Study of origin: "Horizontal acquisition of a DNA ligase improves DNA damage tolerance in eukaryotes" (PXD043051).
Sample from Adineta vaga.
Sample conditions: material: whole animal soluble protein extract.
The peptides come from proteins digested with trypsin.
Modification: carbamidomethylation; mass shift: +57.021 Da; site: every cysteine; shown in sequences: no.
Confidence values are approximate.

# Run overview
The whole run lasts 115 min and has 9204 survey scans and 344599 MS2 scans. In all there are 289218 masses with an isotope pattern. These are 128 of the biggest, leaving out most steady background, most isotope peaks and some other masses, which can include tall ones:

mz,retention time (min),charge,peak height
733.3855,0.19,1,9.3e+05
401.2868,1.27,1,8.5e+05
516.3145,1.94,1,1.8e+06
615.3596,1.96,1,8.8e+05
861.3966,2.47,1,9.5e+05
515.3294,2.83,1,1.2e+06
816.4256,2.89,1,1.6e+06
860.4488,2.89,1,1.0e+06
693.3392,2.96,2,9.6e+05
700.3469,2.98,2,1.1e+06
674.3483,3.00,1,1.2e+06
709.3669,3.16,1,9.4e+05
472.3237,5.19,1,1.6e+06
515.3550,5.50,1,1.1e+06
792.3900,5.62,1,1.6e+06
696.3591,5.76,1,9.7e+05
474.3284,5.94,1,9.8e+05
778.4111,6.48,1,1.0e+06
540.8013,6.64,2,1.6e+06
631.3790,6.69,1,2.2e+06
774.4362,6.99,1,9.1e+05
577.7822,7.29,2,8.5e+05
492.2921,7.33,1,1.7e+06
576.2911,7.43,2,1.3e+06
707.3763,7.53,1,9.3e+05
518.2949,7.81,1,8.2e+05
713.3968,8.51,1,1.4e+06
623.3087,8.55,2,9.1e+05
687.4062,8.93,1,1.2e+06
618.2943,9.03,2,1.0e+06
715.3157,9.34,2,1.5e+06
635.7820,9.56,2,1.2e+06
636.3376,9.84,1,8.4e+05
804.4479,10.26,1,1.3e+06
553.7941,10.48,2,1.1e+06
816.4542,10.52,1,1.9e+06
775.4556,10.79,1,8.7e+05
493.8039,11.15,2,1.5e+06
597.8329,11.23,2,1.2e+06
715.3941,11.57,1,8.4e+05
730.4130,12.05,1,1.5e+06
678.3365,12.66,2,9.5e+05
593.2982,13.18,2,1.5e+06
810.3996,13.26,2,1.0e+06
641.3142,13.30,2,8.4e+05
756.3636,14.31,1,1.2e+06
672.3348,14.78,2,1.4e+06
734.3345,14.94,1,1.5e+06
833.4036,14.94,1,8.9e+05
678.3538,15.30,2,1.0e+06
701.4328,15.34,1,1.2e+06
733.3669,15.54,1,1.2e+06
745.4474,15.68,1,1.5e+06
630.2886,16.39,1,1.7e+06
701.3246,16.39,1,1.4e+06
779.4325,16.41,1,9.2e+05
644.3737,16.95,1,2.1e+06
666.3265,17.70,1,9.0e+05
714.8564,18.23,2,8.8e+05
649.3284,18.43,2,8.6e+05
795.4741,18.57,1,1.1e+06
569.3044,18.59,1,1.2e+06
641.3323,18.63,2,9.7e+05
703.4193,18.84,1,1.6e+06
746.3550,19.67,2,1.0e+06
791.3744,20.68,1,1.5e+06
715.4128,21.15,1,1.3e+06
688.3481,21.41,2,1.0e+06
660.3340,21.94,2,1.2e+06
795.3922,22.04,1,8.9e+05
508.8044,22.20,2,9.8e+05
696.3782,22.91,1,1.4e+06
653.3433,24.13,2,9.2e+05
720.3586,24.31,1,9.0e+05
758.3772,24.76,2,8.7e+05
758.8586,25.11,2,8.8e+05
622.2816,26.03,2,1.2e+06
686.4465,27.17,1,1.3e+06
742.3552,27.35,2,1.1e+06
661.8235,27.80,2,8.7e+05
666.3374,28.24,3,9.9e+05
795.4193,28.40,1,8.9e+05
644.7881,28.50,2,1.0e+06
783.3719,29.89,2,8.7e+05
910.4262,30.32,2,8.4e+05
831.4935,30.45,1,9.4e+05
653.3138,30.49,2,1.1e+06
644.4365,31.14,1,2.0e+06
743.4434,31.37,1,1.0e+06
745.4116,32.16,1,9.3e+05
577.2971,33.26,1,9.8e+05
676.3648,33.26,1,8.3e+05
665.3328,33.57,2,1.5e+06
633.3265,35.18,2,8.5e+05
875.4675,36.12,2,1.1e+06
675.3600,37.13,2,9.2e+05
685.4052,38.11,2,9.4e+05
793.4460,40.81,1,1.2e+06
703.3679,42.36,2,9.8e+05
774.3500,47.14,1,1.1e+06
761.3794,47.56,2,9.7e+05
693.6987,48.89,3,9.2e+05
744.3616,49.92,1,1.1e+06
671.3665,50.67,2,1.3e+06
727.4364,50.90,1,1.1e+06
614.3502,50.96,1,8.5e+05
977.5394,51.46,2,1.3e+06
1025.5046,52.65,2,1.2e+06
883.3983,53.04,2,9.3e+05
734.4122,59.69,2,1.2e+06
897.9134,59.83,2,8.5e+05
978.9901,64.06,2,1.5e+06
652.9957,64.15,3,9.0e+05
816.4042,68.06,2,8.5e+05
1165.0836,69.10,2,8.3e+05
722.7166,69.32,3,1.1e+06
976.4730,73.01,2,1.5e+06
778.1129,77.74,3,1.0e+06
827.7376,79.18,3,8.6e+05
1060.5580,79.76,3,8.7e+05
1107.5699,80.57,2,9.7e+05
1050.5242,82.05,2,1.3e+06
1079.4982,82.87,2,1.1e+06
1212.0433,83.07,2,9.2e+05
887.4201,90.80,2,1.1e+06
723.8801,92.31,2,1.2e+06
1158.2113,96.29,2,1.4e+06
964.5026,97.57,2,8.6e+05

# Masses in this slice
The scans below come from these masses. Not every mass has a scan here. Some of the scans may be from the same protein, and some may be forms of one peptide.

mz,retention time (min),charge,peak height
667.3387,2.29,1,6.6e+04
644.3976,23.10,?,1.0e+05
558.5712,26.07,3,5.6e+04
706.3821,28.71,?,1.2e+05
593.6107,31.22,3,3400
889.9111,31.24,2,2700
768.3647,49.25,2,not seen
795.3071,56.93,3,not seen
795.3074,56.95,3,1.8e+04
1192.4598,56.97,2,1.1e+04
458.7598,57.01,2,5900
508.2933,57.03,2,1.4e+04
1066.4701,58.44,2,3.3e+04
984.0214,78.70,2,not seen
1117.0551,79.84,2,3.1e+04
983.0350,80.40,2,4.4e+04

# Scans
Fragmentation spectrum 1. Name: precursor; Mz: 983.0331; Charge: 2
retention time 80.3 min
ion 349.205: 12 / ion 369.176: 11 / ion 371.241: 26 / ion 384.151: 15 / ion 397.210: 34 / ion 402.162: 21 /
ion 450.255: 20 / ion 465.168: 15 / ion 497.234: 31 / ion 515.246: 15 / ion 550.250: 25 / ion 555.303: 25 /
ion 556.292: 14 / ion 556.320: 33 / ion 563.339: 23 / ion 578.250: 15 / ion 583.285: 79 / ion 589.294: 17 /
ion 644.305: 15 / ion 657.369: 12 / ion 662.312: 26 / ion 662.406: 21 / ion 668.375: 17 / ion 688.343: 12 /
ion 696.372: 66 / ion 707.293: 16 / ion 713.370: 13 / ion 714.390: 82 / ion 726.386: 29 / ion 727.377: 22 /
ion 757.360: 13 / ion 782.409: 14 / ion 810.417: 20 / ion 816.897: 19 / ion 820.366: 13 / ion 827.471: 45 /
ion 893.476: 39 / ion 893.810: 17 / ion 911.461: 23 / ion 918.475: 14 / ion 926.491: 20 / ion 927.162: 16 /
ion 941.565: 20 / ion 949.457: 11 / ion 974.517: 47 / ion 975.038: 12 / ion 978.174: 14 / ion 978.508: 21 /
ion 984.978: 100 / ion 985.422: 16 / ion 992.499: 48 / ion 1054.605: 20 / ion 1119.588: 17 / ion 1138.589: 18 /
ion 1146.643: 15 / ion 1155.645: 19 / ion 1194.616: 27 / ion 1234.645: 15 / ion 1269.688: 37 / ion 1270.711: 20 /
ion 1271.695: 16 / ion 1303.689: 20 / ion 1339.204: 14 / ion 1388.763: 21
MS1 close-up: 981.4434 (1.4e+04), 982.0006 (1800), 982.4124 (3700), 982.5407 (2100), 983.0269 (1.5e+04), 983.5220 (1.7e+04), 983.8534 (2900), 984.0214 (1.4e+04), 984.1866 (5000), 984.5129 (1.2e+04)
Annotation: 371.241 [y3]; 397.210 [b4]; 556.320 [y5]; 583.285 [b5]; 657.369 [y6]; 668.375 [a6]; 696.372 [b6]; 714.390 [y7]; 810.417 [b7]; 827.471 [y8]; 911.461 [b8]; 926.491 [y17(2+)]; 974.517 [p-17(2+)]; 1054.605 [y10]; 1138.589 [b10]; 1155.645 [y11]; 1234.645 [b11-17]; 1269.688 [y12]
Peptide candidates:
* LPDAWLNTNILGTGQPVR (confidence 0.99)
From: a variant or close relative of Sodefrin repeats A (B3G3Z6, Adineta vaga)
Further peaks fit a co-eluting peptide: YEDGIEINEQIVITTTK, 2+, precursor 983.51. Ions: 450.255 [y4]; 563.339 [y5]; 578.250 [b5]; 662.406 [y6]; 707.293 [b6]; 1146.643 [y10]; 1388.763 [y12]

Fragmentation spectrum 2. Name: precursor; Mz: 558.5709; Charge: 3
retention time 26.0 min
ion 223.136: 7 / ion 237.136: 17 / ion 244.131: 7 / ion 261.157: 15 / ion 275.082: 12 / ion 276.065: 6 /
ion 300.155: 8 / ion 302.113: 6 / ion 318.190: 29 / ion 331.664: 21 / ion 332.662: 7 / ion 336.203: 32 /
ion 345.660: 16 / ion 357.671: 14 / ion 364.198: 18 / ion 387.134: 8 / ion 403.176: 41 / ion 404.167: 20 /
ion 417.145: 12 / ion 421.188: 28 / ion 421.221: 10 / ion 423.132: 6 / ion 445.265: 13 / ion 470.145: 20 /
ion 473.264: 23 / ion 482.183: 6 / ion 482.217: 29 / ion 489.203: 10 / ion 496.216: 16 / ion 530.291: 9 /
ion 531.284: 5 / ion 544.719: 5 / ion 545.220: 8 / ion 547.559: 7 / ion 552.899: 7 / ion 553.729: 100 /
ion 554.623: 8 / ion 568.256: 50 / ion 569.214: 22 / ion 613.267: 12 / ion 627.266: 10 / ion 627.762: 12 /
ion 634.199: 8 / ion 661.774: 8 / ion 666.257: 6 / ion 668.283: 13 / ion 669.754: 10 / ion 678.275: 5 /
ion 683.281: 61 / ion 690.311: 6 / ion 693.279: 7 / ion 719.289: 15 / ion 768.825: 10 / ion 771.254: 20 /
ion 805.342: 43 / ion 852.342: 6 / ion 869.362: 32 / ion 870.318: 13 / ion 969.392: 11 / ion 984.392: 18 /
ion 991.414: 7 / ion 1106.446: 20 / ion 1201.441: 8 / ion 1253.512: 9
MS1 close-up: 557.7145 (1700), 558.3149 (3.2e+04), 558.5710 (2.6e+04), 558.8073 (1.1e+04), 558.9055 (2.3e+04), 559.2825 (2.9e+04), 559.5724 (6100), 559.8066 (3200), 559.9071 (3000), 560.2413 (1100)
Annotation: 237.136 [b2]; 244.131 [y2-17]; 261.157 [y2]; 275.082 [CN internal]; 276.065 [CD internal]; 302.113 [DW internal]; 318.190 [b3-18]; 336.203 [b3]; 345.660 [b6(2+)]; 403.176 [b7(2+)]; 417.145 [DWD internal]; 421.188 [y3]; 423.132 [DFC internal]; 445.265 [a4]; 470.145 [HGCD internal]; 473.264 [b4]; 496.216 [b8(2+)]; 530.291 [b5]; 544.719 [b9-18(2+)]; 552.899 [p-17(3+)]; 553.729 [b9(2+)]; 568.256 [y4]; 627.266 [b10(2+)]; 627.762 [b10(2+) M+1]; 666.257 [y5-17]; 669.754 [y10(2+)]; 683.281 [y5]; 690.311 [b6]; 719.289 [y11(2+)]; 768.825 [y12(2+)]; 805.342 [b7]; 852.342 [y6-17]; 869.362 [y6]; 984.392 [y7]; 991.414 [b8]; 1106.446 [b9]; 1201.441 [y9]; 1253.512 [b10]
Peptide candidates:
* HVVHGCDWDFCNK (confidence 0.99)
From: Sodefrin repeats A (B3G3Z6, Adineta vaga)

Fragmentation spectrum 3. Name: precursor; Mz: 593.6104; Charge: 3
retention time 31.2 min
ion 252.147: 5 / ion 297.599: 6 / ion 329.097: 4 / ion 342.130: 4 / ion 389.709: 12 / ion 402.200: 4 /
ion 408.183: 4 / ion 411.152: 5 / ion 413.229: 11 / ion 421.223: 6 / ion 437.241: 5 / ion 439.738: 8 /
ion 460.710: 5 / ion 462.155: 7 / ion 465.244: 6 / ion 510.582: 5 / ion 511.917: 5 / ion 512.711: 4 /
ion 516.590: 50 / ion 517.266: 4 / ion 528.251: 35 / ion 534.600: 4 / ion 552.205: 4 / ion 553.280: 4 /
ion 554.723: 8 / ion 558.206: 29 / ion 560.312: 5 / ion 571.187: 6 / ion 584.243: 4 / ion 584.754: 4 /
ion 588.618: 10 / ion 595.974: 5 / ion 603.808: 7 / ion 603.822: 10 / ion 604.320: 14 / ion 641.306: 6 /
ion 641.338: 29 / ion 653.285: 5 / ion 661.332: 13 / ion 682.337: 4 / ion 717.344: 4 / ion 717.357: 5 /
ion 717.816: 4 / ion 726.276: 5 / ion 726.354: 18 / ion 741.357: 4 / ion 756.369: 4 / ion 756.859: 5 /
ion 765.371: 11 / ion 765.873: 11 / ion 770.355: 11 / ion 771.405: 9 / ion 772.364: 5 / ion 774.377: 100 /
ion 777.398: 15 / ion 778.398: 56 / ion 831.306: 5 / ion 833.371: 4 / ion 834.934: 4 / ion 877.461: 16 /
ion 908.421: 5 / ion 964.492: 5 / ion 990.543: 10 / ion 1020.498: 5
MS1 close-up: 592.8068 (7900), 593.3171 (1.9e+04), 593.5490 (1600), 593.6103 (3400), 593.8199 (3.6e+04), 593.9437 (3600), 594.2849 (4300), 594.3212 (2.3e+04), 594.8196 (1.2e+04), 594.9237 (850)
Annotation: 342.130 [PED internal]; 389.709 [y6(2+)]; 413.229 [y3]; 465.244 [VHID internal]; 516.590 [y13(3+)]; 528.251 [y4]; 558.206 [PEDSE internal]; 603.808 [y10(2+)]; 641.338 [y5]; 661.332 [y11(2+)]; 717.344 [y12-17(2+)]; 765.371 [y13-18(2+)]; 765.873 [y13-17(2+)]; 774.377 [y13(2+)]; 778.398 [y6]; 877.461 [y7]; 990.543 [y8]
Peptide candidates:
* CAPEDSEIVHIDTHR (confidence 0.99)
From: a variant or close relative of Sodefrin repeats A (B3G3Z6, Adineta vaga)

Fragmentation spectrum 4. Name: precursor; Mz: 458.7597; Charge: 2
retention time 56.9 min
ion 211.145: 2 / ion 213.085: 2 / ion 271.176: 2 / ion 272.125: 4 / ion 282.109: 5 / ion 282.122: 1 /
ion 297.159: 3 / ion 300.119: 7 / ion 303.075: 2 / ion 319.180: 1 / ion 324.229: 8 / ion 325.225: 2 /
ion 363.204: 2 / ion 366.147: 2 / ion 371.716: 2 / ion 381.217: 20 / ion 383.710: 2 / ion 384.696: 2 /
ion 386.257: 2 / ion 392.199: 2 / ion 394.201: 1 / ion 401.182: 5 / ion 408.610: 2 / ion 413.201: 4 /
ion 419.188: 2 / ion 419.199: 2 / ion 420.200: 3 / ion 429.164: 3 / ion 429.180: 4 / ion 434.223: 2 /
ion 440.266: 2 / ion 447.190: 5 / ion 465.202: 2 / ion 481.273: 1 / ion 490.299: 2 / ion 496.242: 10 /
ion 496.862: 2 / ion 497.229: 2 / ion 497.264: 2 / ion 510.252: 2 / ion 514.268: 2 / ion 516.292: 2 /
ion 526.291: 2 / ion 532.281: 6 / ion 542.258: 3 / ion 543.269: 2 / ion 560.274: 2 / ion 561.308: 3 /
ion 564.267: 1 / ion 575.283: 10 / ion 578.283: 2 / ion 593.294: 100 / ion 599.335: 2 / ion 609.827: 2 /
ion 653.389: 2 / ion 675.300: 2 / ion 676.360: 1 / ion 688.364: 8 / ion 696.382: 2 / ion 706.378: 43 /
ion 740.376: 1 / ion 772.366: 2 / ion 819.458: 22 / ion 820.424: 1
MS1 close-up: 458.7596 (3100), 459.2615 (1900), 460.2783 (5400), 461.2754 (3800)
Annotation: 211.145 [b2]; 213.085 [PD internal]; 282.109 [PDS-18 internal]; 300.119 [PDS internal]; 324.229 [b3]; 363.204 [y3-18]; 381.217 [y3]; 413.201 [LPDS internal]; 447.190 [PDSF internal]; 496.242 [y4]; 575.283 [y5-18]; 593.294 [y5]; 688.364 [y6-18]; 706.378 [y6]; 819.458 [y7]
Peptide candidates:
* PLLPDSFK (confidence 0.99)
From: a variant or close relative of Sodefrin repeats A (B3G3Z6, Adineta vaga)

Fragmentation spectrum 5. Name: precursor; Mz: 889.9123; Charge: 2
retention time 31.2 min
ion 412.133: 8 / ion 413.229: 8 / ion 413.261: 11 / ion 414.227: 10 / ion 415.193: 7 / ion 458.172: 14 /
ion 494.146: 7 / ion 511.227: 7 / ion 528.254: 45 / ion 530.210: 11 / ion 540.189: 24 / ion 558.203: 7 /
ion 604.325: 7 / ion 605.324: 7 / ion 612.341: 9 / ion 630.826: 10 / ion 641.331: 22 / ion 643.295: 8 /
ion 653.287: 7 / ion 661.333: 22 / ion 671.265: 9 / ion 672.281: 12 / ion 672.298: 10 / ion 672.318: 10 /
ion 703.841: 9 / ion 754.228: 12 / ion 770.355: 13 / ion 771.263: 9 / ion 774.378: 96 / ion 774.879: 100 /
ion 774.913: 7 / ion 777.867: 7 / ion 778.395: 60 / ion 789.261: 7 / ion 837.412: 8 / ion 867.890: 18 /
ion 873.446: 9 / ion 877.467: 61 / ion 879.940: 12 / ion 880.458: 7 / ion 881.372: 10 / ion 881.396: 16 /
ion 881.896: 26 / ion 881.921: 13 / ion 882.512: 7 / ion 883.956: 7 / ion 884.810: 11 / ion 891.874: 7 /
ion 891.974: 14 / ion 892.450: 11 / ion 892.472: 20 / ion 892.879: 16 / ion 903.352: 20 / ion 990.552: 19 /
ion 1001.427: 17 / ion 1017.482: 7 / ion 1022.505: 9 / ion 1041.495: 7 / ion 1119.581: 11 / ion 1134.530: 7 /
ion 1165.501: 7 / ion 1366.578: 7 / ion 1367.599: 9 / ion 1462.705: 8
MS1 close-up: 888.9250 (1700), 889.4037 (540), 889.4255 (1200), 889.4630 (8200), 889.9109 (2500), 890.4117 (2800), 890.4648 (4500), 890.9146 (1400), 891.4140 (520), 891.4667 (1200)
Same neutral mass as scan 3, at another charge and at about the same time. Recurring here: scan 3's y3, y4, y5, y6, y7, y8, y11(2+) and y13(2+).
Annotation: 413.229 [y3]; 458.172 [b4]; 511.227 [y4-17]; 528.254 [y4]; 558.203 [PEDSE internal]; 641.331 [y5]; 661.333 [y11(2+)]; 771.263 [b7-18]; 774.378 [y13(2+)]; 774.879 [y13(2+) M+1]; 778.395 [y6]; 789.261 [b7]; 877.467 [y7]; 881.396 [p-17(2+)]; 881.896 [p-17(2+) M+1]; 990.552 [y8]; 1001.427 [b9]; 1119.581 [y9]; 1366.578 [b12]
Peptide candidates:
* CAPEDSEIVHIDTHR (confidence 0.99)
From: a variant or close relative of Sodefrin repeats A (B3G3Z6, Adineta vaga)

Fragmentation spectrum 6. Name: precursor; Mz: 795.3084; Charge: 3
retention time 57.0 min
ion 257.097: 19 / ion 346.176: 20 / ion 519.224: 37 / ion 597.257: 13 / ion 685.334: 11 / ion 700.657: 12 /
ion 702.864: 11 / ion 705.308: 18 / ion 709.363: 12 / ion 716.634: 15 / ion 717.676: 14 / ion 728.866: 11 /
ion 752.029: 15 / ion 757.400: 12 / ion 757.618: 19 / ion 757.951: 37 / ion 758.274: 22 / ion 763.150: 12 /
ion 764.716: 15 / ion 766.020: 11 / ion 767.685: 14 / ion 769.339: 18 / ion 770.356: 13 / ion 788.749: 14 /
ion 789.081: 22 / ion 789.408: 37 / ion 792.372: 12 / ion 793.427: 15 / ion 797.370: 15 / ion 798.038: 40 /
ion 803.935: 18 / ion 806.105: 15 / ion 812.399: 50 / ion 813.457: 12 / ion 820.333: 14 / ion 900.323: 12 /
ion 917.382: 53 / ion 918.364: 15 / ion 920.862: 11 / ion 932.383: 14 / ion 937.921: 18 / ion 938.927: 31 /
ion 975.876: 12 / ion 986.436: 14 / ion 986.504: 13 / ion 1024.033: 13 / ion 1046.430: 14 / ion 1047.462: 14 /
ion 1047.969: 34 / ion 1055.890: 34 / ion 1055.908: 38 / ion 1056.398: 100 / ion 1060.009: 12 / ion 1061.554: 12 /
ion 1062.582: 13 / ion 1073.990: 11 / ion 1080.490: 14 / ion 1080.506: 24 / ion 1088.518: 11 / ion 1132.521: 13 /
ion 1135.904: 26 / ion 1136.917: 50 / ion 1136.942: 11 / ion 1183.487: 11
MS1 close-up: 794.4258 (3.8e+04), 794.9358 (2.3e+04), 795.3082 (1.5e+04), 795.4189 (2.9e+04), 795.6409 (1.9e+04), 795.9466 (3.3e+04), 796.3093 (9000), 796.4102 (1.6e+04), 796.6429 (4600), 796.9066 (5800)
Annotation: 519.224 [y4]; 705.308 [y5]; 757.618 [y16(3+)]; 757.951 [y16(3+) M+1]; 820.333 [y6]; 917.382 [y7]; 1046.430 [y8]; 1055.908 [y15(2+)]; 1135.904 [y16(2+)]; 1183.487 [y9]
Peptide candidates:
* ICYDCYYYHEPDWPCDK (confidence 0.99)
From: a variant or close relative of Sodefrin repeats A (B3G3Z6, Adineta vaga)

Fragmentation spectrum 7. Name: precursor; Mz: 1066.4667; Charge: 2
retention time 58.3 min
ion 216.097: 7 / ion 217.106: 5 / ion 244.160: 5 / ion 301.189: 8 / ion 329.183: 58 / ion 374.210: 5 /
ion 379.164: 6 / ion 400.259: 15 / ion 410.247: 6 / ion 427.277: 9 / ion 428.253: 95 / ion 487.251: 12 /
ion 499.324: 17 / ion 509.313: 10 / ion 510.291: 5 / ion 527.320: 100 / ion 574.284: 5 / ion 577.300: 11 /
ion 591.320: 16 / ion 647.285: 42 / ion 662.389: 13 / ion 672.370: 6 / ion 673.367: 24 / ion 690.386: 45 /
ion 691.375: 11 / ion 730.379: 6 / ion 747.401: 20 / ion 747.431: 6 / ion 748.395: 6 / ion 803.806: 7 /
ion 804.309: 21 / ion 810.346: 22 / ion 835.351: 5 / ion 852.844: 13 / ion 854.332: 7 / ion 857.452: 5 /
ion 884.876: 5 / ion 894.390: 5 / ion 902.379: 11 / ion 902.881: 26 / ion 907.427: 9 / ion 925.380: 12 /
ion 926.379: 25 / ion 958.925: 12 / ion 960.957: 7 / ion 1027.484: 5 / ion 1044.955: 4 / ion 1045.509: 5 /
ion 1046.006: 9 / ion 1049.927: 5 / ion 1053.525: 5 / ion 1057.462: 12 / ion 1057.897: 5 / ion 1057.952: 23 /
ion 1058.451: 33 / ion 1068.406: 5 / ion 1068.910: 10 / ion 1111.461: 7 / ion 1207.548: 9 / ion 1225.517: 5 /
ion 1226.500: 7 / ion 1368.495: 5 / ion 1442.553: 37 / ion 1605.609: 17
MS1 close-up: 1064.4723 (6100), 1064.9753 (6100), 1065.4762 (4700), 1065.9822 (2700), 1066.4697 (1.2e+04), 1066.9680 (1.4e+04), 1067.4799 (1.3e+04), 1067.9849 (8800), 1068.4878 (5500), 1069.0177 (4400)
Annotation: 216.097 [b2]; 301.189 [a3]; 329.183 [b3]; 400.259 [a4]; 410.247 [b4-18]; 428.253 [b4]; 487.251 [y4]; 499.324 [a5]; 509.313 [b5-18]; 510.291 [b5-17]; 527.320 [b5]; 647.285 [y5]; 662.389 [a6]; 672.370 [b6-18]; 673.367 [b6-17]; 690.386 [b6]; 730.379 [b7-17]; 747.401 [b7]; 810.346 [y6]; 852.844 [y13(2+)]; 902.379 [y14(2+)]; 907.427 [b8]; 925.380 [y7]; 958.925 [y15(2+)]; 1057.462 [p-18(2+)]; 1057.952 [p-17(2+)]; 1058.451 [p-17(2+) M+1]; 1111.461 [y8]; 1207.548 [b10]; 1225.517 [y9]; 1368.495 [y10-17]; 1442.553 [y11]; 1605.609 [y12]
Peptide candidates:
* TNIVVYGCNWDYCNEPK (confidence 0.99)
From: a variant or close relative of Sodefrin repeats A (B3G3Z6, Adineta vaga)

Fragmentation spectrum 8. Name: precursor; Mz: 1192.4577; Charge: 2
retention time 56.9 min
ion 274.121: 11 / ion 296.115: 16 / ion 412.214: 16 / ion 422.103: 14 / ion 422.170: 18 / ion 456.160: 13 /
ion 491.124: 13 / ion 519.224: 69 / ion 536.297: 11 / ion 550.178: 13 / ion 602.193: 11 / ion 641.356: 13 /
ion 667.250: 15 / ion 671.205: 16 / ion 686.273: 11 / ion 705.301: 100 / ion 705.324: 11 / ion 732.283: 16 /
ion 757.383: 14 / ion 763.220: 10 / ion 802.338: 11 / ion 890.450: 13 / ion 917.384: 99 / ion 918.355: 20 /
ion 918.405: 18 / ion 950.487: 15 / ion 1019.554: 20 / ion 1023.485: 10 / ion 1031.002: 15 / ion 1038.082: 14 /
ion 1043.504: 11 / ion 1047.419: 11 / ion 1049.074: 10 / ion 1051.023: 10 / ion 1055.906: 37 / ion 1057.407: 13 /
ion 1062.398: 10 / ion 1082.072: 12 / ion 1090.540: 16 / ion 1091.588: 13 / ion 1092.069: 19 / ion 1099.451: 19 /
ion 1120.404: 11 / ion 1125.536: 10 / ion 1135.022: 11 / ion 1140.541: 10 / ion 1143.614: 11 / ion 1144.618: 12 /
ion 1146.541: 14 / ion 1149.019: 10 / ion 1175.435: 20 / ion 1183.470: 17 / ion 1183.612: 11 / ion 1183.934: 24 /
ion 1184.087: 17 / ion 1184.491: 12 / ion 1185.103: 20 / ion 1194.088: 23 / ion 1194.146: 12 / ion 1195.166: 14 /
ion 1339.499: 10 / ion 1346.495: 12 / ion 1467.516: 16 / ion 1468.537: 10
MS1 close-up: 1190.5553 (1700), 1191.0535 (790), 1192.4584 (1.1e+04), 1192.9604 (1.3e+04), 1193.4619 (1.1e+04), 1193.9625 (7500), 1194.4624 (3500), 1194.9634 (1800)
Same neutral mass as scan 6, at another charge and at about the same time. The peaks in common include that scan's y4, y5, y7, y9 and y15(2+).
Annotation: 274.121 [b2]; 422.170 [y3]; 519.224 [y4]; 602.193 [YDCY internal]; 705.301 [y5]; 917.384 [y7]; 1055.906 [y15(2+)]; 1183.470 [y9]; 1183.934 [p-17(2+)]; 1467.516 [b10]
Peptide candidates:
* ICYDCYYYHEPDWPCDK (confidence 0.90)
From: a variant or close relative of Sodefrin repeats A (B3G3Z6, Adineta vaga)

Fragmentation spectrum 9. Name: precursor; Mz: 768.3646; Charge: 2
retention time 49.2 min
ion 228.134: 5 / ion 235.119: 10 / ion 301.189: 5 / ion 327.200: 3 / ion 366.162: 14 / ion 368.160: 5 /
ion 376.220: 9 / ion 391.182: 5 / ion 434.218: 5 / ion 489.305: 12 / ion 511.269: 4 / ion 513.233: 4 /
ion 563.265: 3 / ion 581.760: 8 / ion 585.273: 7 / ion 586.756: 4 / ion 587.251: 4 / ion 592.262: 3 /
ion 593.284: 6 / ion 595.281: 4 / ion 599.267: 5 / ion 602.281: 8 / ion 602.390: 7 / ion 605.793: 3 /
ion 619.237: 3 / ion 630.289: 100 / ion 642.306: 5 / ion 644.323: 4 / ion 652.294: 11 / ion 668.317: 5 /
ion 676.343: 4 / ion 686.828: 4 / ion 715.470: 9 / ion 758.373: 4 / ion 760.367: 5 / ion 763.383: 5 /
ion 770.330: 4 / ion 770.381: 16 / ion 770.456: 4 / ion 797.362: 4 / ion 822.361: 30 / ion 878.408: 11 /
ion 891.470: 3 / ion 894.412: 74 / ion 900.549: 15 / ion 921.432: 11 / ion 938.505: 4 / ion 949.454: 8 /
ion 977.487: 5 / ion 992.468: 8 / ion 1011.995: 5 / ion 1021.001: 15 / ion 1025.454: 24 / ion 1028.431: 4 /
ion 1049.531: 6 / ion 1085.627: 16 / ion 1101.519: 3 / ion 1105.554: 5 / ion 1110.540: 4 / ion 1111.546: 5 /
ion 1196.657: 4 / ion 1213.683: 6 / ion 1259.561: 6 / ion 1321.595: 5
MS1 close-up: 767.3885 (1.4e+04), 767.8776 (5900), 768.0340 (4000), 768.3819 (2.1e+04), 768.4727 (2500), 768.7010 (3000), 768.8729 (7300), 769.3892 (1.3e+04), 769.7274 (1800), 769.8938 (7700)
Annotation: 235.119 [PH internal]; 366.162 [PHM internal]; 434.218 [y3]; 511.269 [b4]; 513.233 [y8(2+)]; 581.760 [y9(2+)]; 630.289 [y10(2+)]; 642.306 [b5]; 668.317 [y5]; 686.828 [y11(2+)]; 797.362 [y6]; 894.412 [y7]; 1025.454 [y8]; 1259.561 [y10]
Peptide candidates:
* YIPHMPESFQMR (confidence 0.99)
From: a variant or close relative of Sodefrin repeats A (B3G3Z6, Adineta vaga)

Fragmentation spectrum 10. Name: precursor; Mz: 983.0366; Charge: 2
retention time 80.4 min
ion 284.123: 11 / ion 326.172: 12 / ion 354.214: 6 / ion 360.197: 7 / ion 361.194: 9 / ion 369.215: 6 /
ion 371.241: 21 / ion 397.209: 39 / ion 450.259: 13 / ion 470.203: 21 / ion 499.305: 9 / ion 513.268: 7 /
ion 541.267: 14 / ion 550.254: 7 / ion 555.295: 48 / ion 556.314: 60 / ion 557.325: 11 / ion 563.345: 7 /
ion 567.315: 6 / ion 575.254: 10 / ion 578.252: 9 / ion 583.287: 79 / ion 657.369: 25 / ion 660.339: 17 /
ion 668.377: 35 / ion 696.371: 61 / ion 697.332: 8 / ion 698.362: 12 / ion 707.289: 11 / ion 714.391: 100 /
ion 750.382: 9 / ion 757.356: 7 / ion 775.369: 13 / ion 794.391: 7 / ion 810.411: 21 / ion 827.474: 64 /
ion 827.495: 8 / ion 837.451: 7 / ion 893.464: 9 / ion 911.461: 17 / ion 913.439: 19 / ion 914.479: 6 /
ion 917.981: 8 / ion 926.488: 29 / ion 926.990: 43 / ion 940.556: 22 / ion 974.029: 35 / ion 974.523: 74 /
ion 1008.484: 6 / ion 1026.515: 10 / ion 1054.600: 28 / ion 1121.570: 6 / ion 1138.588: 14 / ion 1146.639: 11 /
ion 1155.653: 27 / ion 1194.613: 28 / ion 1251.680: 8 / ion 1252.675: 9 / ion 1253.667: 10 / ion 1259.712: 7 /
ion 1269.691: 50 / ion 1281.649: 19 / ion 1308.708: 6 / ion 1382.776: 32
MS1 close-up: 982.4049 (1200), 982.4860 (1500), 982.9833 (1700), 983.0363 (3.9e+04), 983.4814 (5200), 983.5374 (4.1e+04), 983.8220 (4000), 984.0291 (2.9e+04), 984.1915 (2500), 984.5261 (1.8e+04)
The same precursor as scan 1 and at about the same time. The peaks in common include that scan's y5, y6, y7, y8, y10, y11, y12 and y17(2+).
Annotation: 284.123 [PDA internal]; 326.172 [b3]; 354.214 [y3-17]; 369.215 [a4]; 371.241 [y3]; 397.209 [b4]; 470.203 [PDAW internal]; 499.305 [y4]; 555.295 [a5]; 556.314 [y5]; 583.287 [b5]; 657.369 [y6]; 668.377 [a6]; 696.371 [b6]; 697.332 [PDAWLN internal]; 714.391 [y7]; 810.411 [b7]; 827.474 [y8]; 911.461 [b8]; 917.981 [y17-17(2+)]; 926.488 [y17(2+)]; 926.990 [y17(2+) M+1]; 940.556 [y9]; 974.029 [p-18(2+)]; 974.523 [p-17(2+)]; 1008.484 [b9-17]; 1054.600 [y10]; 1121.570 [b10-17]; 1138.588 [b10]; 1155.653 [y11]; 1251.680 [b11]; 1252.675 [y12-17]; 1269.691 [y12]; 1308.708 [b12]; 1382.776 [y13]
Peptide candidates:
* LPDAWLNTNILGTGQPVR (confidence 0.99)
From: a variant or close relative of Sodefrin repeats A (B3G3Z6, Adineta vaga)

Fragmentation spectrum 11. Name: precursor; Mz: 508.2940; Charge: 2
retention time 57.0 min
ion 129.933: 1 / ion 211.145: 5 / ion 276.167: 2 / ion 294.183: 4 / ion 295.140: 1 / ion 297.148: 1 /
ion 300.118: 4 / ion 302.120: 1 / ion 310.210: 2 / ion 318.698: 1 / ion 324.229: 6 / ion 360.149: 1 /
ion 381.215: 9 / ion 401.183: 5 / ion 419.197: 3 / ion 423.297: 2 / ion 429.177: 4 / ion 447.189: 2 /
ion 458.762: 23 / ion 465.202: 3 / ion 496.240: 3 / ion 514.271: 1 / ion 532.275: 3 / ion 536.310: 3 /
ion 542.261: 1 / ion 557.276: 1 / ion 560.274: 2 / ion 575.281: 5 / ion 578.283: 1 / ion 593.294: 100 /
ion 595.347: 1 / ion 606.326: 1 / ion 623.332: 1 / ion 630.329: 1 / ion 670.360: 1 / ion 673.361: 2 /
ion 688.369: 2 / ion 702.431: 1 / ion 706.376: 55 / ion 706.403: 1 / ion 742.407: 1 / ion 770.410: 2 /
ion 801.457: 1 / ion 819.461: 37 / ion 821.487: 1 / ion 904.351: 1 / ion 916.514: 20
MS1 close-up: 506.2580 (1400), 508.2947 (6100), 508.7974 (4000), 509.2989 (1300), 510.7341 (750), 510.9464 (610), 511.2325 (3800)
Relative to scan 4, this peptide measures about 99.07 Da heavier. The two peak together, so the shorter may have broken off the longer in the ion source. Recurring here: scan 4's y3, y4, y5, y6 and y7. Shifted by that mass: that scan's b2 to 310.210 (b3 here), b3 to 423.297 (b4 here).
Annotation: 211.145 [PL internal]; 294.183 [y2]; 297.148 [y5(2+)]; 300.118 [PDS internal]; 310.210 [b3]; 324.229 [PLL internal]; 381.215 [y3]; 423.297 [b4]; 447.189 [PDSF internal]; 458.762 [y8(2+)]; 496.240 [y4]; 536.310 [PLLPD internal]; 575.281 [y5-18]; 593.294 [y5]; 688.369 [y6-18]; 706.376 [y6]; 801.457 [y7-18]; 819.461 [y7]; 916.514 [y8]
Peptide candidates:
* VPLLPDSFK (confidence 0.99)
From: a variant or close relative of Sodefrin repeats A (B3G3Z6, Adineta vaga)

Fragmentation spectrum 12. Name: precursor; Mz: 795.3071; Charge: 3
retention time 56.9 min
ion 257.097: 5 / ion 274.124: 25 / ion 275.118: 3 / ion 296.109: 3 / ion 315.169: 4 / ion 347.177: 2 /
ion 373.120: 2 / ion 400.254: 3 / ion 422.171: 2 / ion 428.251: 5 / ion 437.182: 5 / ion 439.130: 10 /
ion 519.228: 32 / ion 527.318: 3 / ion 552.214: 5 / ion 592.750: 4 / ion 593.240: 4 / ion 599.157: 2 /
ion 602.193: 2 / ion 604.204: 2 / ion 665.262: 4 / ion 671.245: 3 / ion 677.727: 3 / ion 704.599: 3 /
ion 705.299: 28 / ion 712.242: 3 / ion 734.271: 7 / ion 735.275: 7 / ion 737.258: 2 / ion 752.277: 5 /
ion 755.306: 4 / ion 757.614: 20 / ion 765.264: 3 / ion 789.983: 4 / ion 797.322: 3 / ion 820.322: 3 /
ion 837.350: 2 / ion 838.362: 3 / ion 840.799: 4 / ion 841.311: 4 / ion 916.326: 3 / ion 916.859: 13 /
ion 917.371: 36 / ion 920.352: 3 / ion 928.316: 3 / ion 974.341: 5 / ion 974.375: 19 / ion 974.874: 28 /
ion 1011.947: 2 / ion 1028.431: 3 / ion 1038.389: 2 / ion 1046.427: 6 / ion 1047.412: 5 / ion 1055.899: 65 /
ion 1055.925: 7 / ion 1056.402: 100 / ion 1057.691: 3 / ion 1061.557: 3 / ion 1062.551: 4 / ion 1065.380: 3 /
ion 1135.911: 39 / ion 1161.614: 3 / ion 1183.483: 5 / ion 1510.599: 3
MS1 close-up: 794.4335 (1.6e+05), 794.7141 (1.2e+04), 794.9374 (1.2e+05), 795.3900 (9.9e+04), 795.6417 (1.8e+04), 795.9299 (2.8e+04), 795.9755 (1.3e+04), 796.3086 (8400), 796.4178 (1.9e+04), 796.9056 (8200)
The same neutral mass as scan 8, at another charge and at about the same time. Recurring here: that scan's b2, y3, y4, y5, y7, y9 and y15(2+).
Annotation: 274.124 [b2]; 373.120 [PCD internal]; 422.171 [y3]; 437.182 [b3]; 439.130 [CYD internal]; 519.228 [y4]; 552.214 [b4]; 599.157 [CYDC internal]; 602.193 [YDCY internal]; 665.262 [y10-17(2+)]; 705.299 [y5]; 712.242 [b5]; 734.271 [b10(2+)]; 755.306 [y11(2+)]; 757.614 [y16(3+)]; 820.322 [y6]; 916.859 [y13(2+)]; 917.371 [y7]; 974.375 [y14(2+)]; 974.874 [y14(2+) M+1]; 1028.431 [y8-18]; 1038.389 [b7]; 1046.427 [y8]; 1055.899 [y15(2+)]; 1056.402 [y15(2+) M+1]; 1135.911 [y16(2+)]; 1183.483 [y9]
Peptide candidates:
* ICYDCYYYHEPDWPCDK (confidence 0.99)
From: a variant or close relative of Sodefrin repeats A (B3G3Z6, Adineta vaga)

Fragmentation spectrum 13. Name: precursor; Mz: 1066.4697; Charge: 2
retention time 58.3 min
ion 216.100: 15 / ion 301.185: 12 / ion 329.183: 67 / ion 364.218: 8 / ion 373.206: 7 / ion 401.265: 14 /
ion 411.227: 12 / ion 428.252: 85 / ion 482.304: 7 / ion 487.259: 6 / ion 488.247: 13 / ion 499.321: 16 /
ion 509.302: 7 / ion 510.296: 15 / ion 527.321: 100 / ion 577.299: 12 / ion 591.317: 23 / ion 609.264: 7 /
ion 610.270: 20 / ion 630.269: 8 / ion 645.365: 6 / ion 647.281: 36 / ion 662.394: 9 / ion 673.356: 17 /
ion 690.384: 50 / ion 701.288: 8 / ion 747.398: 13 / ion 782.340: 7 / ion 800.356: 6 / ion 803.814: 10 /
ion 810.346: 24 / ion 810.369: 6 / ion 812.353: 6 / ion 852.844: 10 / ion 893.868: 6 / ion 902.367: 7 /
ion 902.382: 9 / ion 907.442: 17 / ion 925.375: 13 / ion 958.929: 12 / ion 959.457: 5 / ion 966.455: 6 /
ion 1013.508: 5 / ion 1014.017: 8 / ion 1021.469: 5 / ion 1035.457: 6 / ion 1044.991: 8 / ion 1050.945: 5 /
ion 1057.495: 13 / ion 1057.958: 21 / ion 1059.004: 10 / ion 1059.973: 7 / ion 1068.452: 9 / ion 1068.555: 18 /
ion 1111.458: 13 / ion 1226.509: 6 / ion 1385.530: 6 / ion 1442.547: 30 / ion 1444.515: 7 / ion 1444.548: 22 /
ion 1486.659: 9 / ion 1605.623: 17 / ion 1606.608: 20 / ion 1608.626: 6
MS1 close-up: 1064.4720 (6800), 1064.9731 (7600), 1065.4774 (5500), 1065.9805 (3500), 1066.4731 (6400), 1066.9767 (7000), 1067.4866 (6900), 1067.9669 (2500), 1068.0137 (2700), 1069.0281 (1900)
Same precursor as scan 7 and at about the same time. The peaks in common include that scan's y6, y7, y8, y11, y12, y13(2+), y14(2+) and y15(2+).
Annotation: 216.100 [b2]; 301.185 [a3]; 329.183 [b3]; 373.206 [y3]; 411.227 [b4-17]; 428.252 [b4]; 487.259 [y4]; 509.302 [b5-18]; 510.296 [b5-17]; 527.321 [b5]; 647.281 [y5]; 662.394 [a6]; 673.356 [b6-17]; 690.384 [b6]; 747.398 [b7]; 810.346 [y6]; 852.844 [y13(2+)]; 893.868 [y14-17(2+)]; 902.382 [y14(2+)]; 907.442 [b8]; 925.375 [y7]; 958.929 [y15(2+)]; 1021.469 [b9]; 1057.958 [p-17(2+)]; 1111.458 [y8]; 1385.530 [y10]; 1442.547 [y11]; 1605.623 [y12]
Peptide candidates:
* TNIVVYGCNWDYCNEPK (confidence 0.99)
From: a variant or close relative of Sodefrin repeats A (B3G3Z6, Adineta vaga)

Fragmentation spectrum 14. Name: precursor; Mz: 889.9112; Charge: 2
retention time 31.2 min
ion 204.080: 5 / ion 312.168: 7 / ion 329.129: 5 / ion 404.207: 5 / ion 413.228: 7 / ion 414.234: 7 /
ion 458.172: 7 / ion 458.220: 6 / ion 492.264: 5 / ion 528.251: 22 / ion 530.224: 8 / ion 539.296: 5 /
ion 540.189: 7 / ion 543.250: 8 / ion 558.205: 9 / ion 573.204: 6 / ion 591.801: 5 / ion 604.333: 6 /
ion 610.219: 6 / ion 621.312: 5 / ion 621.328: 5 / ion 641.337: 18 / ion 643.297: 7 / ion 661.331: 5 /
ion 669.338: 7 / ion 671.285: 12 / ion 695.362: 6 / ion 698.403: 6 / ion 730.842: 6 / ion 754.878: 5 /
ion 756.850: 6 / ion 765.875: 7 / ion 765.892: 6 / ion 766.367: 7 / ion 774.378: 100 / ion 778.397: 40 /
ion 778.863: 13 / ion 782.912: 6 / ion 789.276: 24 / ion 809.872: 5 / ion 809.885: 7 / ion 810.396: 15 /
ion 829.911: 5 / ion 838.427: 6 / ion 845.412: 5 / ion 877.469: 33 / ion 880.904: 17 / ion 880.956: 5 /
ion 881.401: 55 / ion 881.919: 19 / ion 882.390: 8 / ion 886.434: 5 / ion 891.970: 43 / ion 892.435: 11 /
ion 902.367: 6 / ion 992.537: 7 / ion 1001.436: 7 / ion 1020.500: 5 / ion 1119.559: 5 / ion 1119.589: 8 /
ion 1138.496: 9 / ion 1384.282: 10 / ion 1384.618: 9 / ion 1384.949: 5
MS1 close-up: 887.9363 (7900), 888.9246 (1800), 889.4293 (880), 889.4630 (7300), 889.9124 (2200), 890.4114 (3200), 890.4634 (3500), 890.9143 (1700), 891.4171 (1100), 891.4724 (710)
Same neutral mass as scan 3, at another charge and at about the same time. Shared peaks include scan 3's y3, y4, y5, y6, y7, y11(2+) and y13(2+).
Annotation: 204.080 [a2]; 329.129 [b3]; 413.228 [y3]; 458.172 [b4]; 528.251 [y4]; 558.205 [PEDSE internal]; 573.204 [b5]; 641.337 [y5]; 661.331 [y11(2+)]; 765.875 [y13-17(2+)]; 774.378 [y13(2+)]; 778.397 [y6]; 789.276 [b7]; 809.885 [y14(2+)]; 877.469 [y7]; 880.904 [p-18(2+)]; 881.401 [p-17(2+)]; 902.367 [b8]; 1001.436 [b9]; 1119.589 [y9]; 1138.496 [b10]
Peptide candidates:
* CAPEDSEIVHIDTHR (confidence 0.99)
From: a variant or close relative of Sodefrin repeats A (B3G3Z6, Adineta vaga)

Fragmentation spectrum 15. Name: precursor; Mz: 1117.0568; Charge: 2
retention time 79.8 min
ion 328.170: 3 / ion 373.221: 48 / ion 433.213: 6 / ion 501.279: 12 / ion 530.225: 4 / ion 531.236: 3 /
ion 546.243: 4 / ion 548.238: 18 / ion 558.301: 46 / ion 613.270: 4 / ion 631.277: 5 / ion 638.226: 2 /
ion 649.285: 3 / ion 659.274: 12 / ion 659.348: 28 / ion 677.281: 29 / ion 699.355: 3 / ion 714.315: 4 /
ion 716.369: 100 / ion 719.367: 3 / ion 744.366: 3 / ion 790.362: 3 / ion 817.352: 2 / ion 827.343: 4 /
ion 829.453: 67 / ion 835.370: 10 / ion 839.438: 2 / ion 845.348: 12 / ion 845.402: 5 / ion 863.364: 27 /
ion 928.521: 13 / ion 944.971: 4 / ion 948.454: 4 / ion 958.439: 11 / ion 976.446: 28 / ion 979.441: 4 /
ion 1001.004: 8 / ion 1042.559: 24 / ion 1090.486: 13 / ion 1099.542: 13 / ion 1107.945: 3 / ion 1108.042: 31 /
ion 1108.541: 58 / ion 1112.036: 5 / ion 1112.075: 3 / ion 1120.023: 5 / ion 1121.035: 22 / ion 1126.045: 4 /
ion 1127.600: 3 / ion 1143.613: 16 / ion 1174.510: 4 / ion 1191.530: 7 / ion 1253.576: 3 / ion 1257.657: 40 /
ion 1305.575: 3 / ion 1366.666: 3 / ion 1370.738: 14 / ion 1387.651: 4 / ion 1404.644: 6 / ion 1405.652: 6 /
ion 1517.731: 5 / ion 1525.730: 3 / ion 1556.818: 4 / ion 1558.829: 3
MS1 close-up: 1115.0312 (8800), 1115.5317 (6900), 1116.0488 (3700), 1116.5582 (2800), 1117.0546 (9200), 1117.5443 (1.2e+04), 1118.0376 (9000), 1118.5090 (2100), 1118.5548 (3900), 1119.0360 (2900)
Annotation: 328.170 [b3-18]; 373.221 [y3]; 433.213 [b4]; 501.279 [y4]; 530.225 [b5-18]; 548.238 [b5]; 558.301 [y5]; 649.285 [a6]; 659.274 [b6-18]; 659.348 [y6]; 677.281 [b6]; 716.369 [y7]; 829.453 [y8]; 835.370 [a7]; 845.348 [b7-18]; 863.364 [b7]; 928.521 [y9]; 948.454 [a8]; 958.439 [b8-18]; 976.446 [b8]; 1001.004 [y18(2+)]; 1042.559 [y10]; 1090.486 [b9]; 1108.042 [p-18(2+)]; 1108.541 [p-17(2+)]; 1143.613 [y11]; 1174.510 [b10-17]; 1191.530 [b10]; 1257.657 [y12]; 1305.575 [b11]; 1370.738 [y13]; 1404.644 [b12]; 1405.652 [b12 M+1]; 1517.731 [b13]; 1556.818 [y14]
Peptide candidates:
* MTLSDEWLNTNVLGTGQPTR (confidence 0.99)
From: a variant or close relative of Sodefrin repeats A (B3G3Z6, Adineta vaga)

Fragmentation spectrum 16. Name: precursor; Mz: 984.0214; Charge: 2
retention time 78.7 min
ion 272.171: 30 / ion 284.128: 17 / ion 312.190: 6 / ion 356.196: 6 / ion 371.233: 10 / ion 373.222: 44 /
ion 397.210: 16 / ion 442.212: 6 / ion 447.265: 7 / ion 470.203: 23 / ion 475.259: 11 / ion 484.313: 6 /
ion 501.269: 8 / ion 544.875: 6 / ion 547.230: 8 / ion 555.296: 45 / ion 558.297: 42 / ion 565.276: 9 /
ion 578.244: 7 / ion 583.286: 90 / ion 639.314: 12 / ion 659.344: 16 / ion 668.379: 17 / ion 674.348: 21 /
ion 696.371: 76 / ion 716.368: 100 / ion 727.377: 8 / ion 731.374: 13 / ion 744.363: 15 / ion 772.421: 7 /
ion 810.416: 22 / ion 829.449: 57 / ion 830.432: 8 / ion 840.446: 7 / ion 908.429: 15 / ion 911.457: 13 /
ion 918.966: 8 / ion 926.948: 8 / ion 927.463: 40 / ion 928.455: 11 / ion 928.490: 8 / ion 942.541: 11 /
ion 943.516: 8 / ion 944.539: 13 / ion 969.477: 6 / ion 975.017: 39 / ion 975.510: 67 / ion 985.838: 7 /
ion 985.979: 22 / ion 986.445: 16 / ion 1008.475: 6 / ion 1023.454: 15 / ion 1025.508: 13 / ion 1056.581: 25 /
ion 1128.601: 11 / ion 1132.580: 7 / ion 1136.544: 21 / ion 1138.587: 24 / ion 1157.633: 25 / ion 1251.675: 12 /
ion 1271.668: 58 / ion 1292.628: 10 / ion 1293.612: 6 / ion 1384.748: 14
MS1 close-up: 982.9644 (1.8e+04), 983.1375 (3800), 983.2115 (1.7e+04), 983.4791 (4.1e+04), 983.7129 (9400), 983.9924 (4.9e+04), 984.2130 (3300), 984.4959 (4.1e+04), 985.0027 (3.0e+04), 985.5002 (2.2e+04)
Annotation: 356.196 [y3-17]; 373.222 [y3]; 397.210 [b4]; 470.203 [PDAW internal]; 501.269 [y4]; 555.296 [a5]; 558.297 [y5]; 565.276 [b5-18]; 583.286 [b5]; 659.344 [y6]; 668.379 [a6]; 696.371 [b6]; 716.368 [y7]; 810.416 [b7]; 829.449 [y8]; 911.457 [b8]; 918.966 [y17-17(2+)]; 927.463 [y17(2+)]; 942.541 [y9]; 975.017 [p-18(2+)]; 975.510 [p-17(2+)]; 1008.475 [b9-17]; 1025.508 [b9]; 1056.581 [y10]; 1138.587 [b10]; 1157.633 [y11]; 1251.675 [b11]; 1271.668 [y12]; 1384.748 [y13]
Peptide candidates:
* LPDAWLNTNILGTGQPTR (confidence 0.99)
From: a variant or close relative of Sodefrin repeats A (B3G3Z6, Adineta vaga)

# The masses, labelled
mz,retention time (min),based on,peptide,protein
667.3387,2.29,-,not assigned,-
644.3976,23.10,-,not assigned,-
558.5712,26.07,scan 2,HVVHGCDWDFCNK,Sodefrin repeats A (B3G3Z6)
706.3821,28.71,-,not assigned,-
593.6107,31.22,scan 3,CAPEDSEIVHIDTHR,a variant or close relative of Sodefrin repeats A (B3G3Z6)
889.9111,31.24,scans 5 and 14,CAPEDSEIVHIDTHR,a variant or close relative of Sodefrin repeats A (B3G3Z6)
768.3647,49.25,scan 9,YIPHMPESFQMR,a variant or close relative of Sodefrin repeats A (B3G3Z6)
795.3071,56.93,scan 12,ICYDCYYYHEPDWPCDK,a variant or close relative of Sodefrin repeats A (B3G3Z6)
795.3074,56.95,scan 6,ICYDCYYYHEPDWPCDK,a variant or close relative of Sodefrin repeats A (B3G3Z6)
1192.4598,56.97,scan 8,ICYDCYYYHEPDWPCDK,a variant or close relative of Sodefrin repeats A (B3G3Z6)
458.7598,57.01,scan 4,PLLPDSFK,a variant or close relative of Sodefrin repeats A (B3G3Z6)
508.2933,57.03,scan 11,VPLLPDSFK,a variant or close relative of Sodefrin repeats A (B3G3Z6)
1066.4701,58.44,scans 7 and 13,TNIVVYGCNWDYCNEPK,a variant or close relative of Sodefrin repeats A (B3G3Z6)
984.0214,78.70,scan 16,LPDAWLNTNILGTGQPTR,a variant or close relative of Sodefrin repeats A (B3G3Z6)
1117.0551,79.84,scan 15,MTLSDEWLNTNVLGTGQPTR,a variant or close relative of Sodefrin repeats A (B3G3Z6)
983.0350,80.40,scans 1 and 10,LPDAWLNTNILGTGQPVR,a variant or close relative of Sodefrin repeats A (B3G3Z6)

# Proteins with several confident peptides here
- Scans 1, 2, 3, 4, 5, 6, 7, 8, 9, 10, 11, 12, 13, 14, 15 and 16: 10 peptides of Sodefrin repeats A (B3G3Z6, Adineta vaga) or of its close relatives.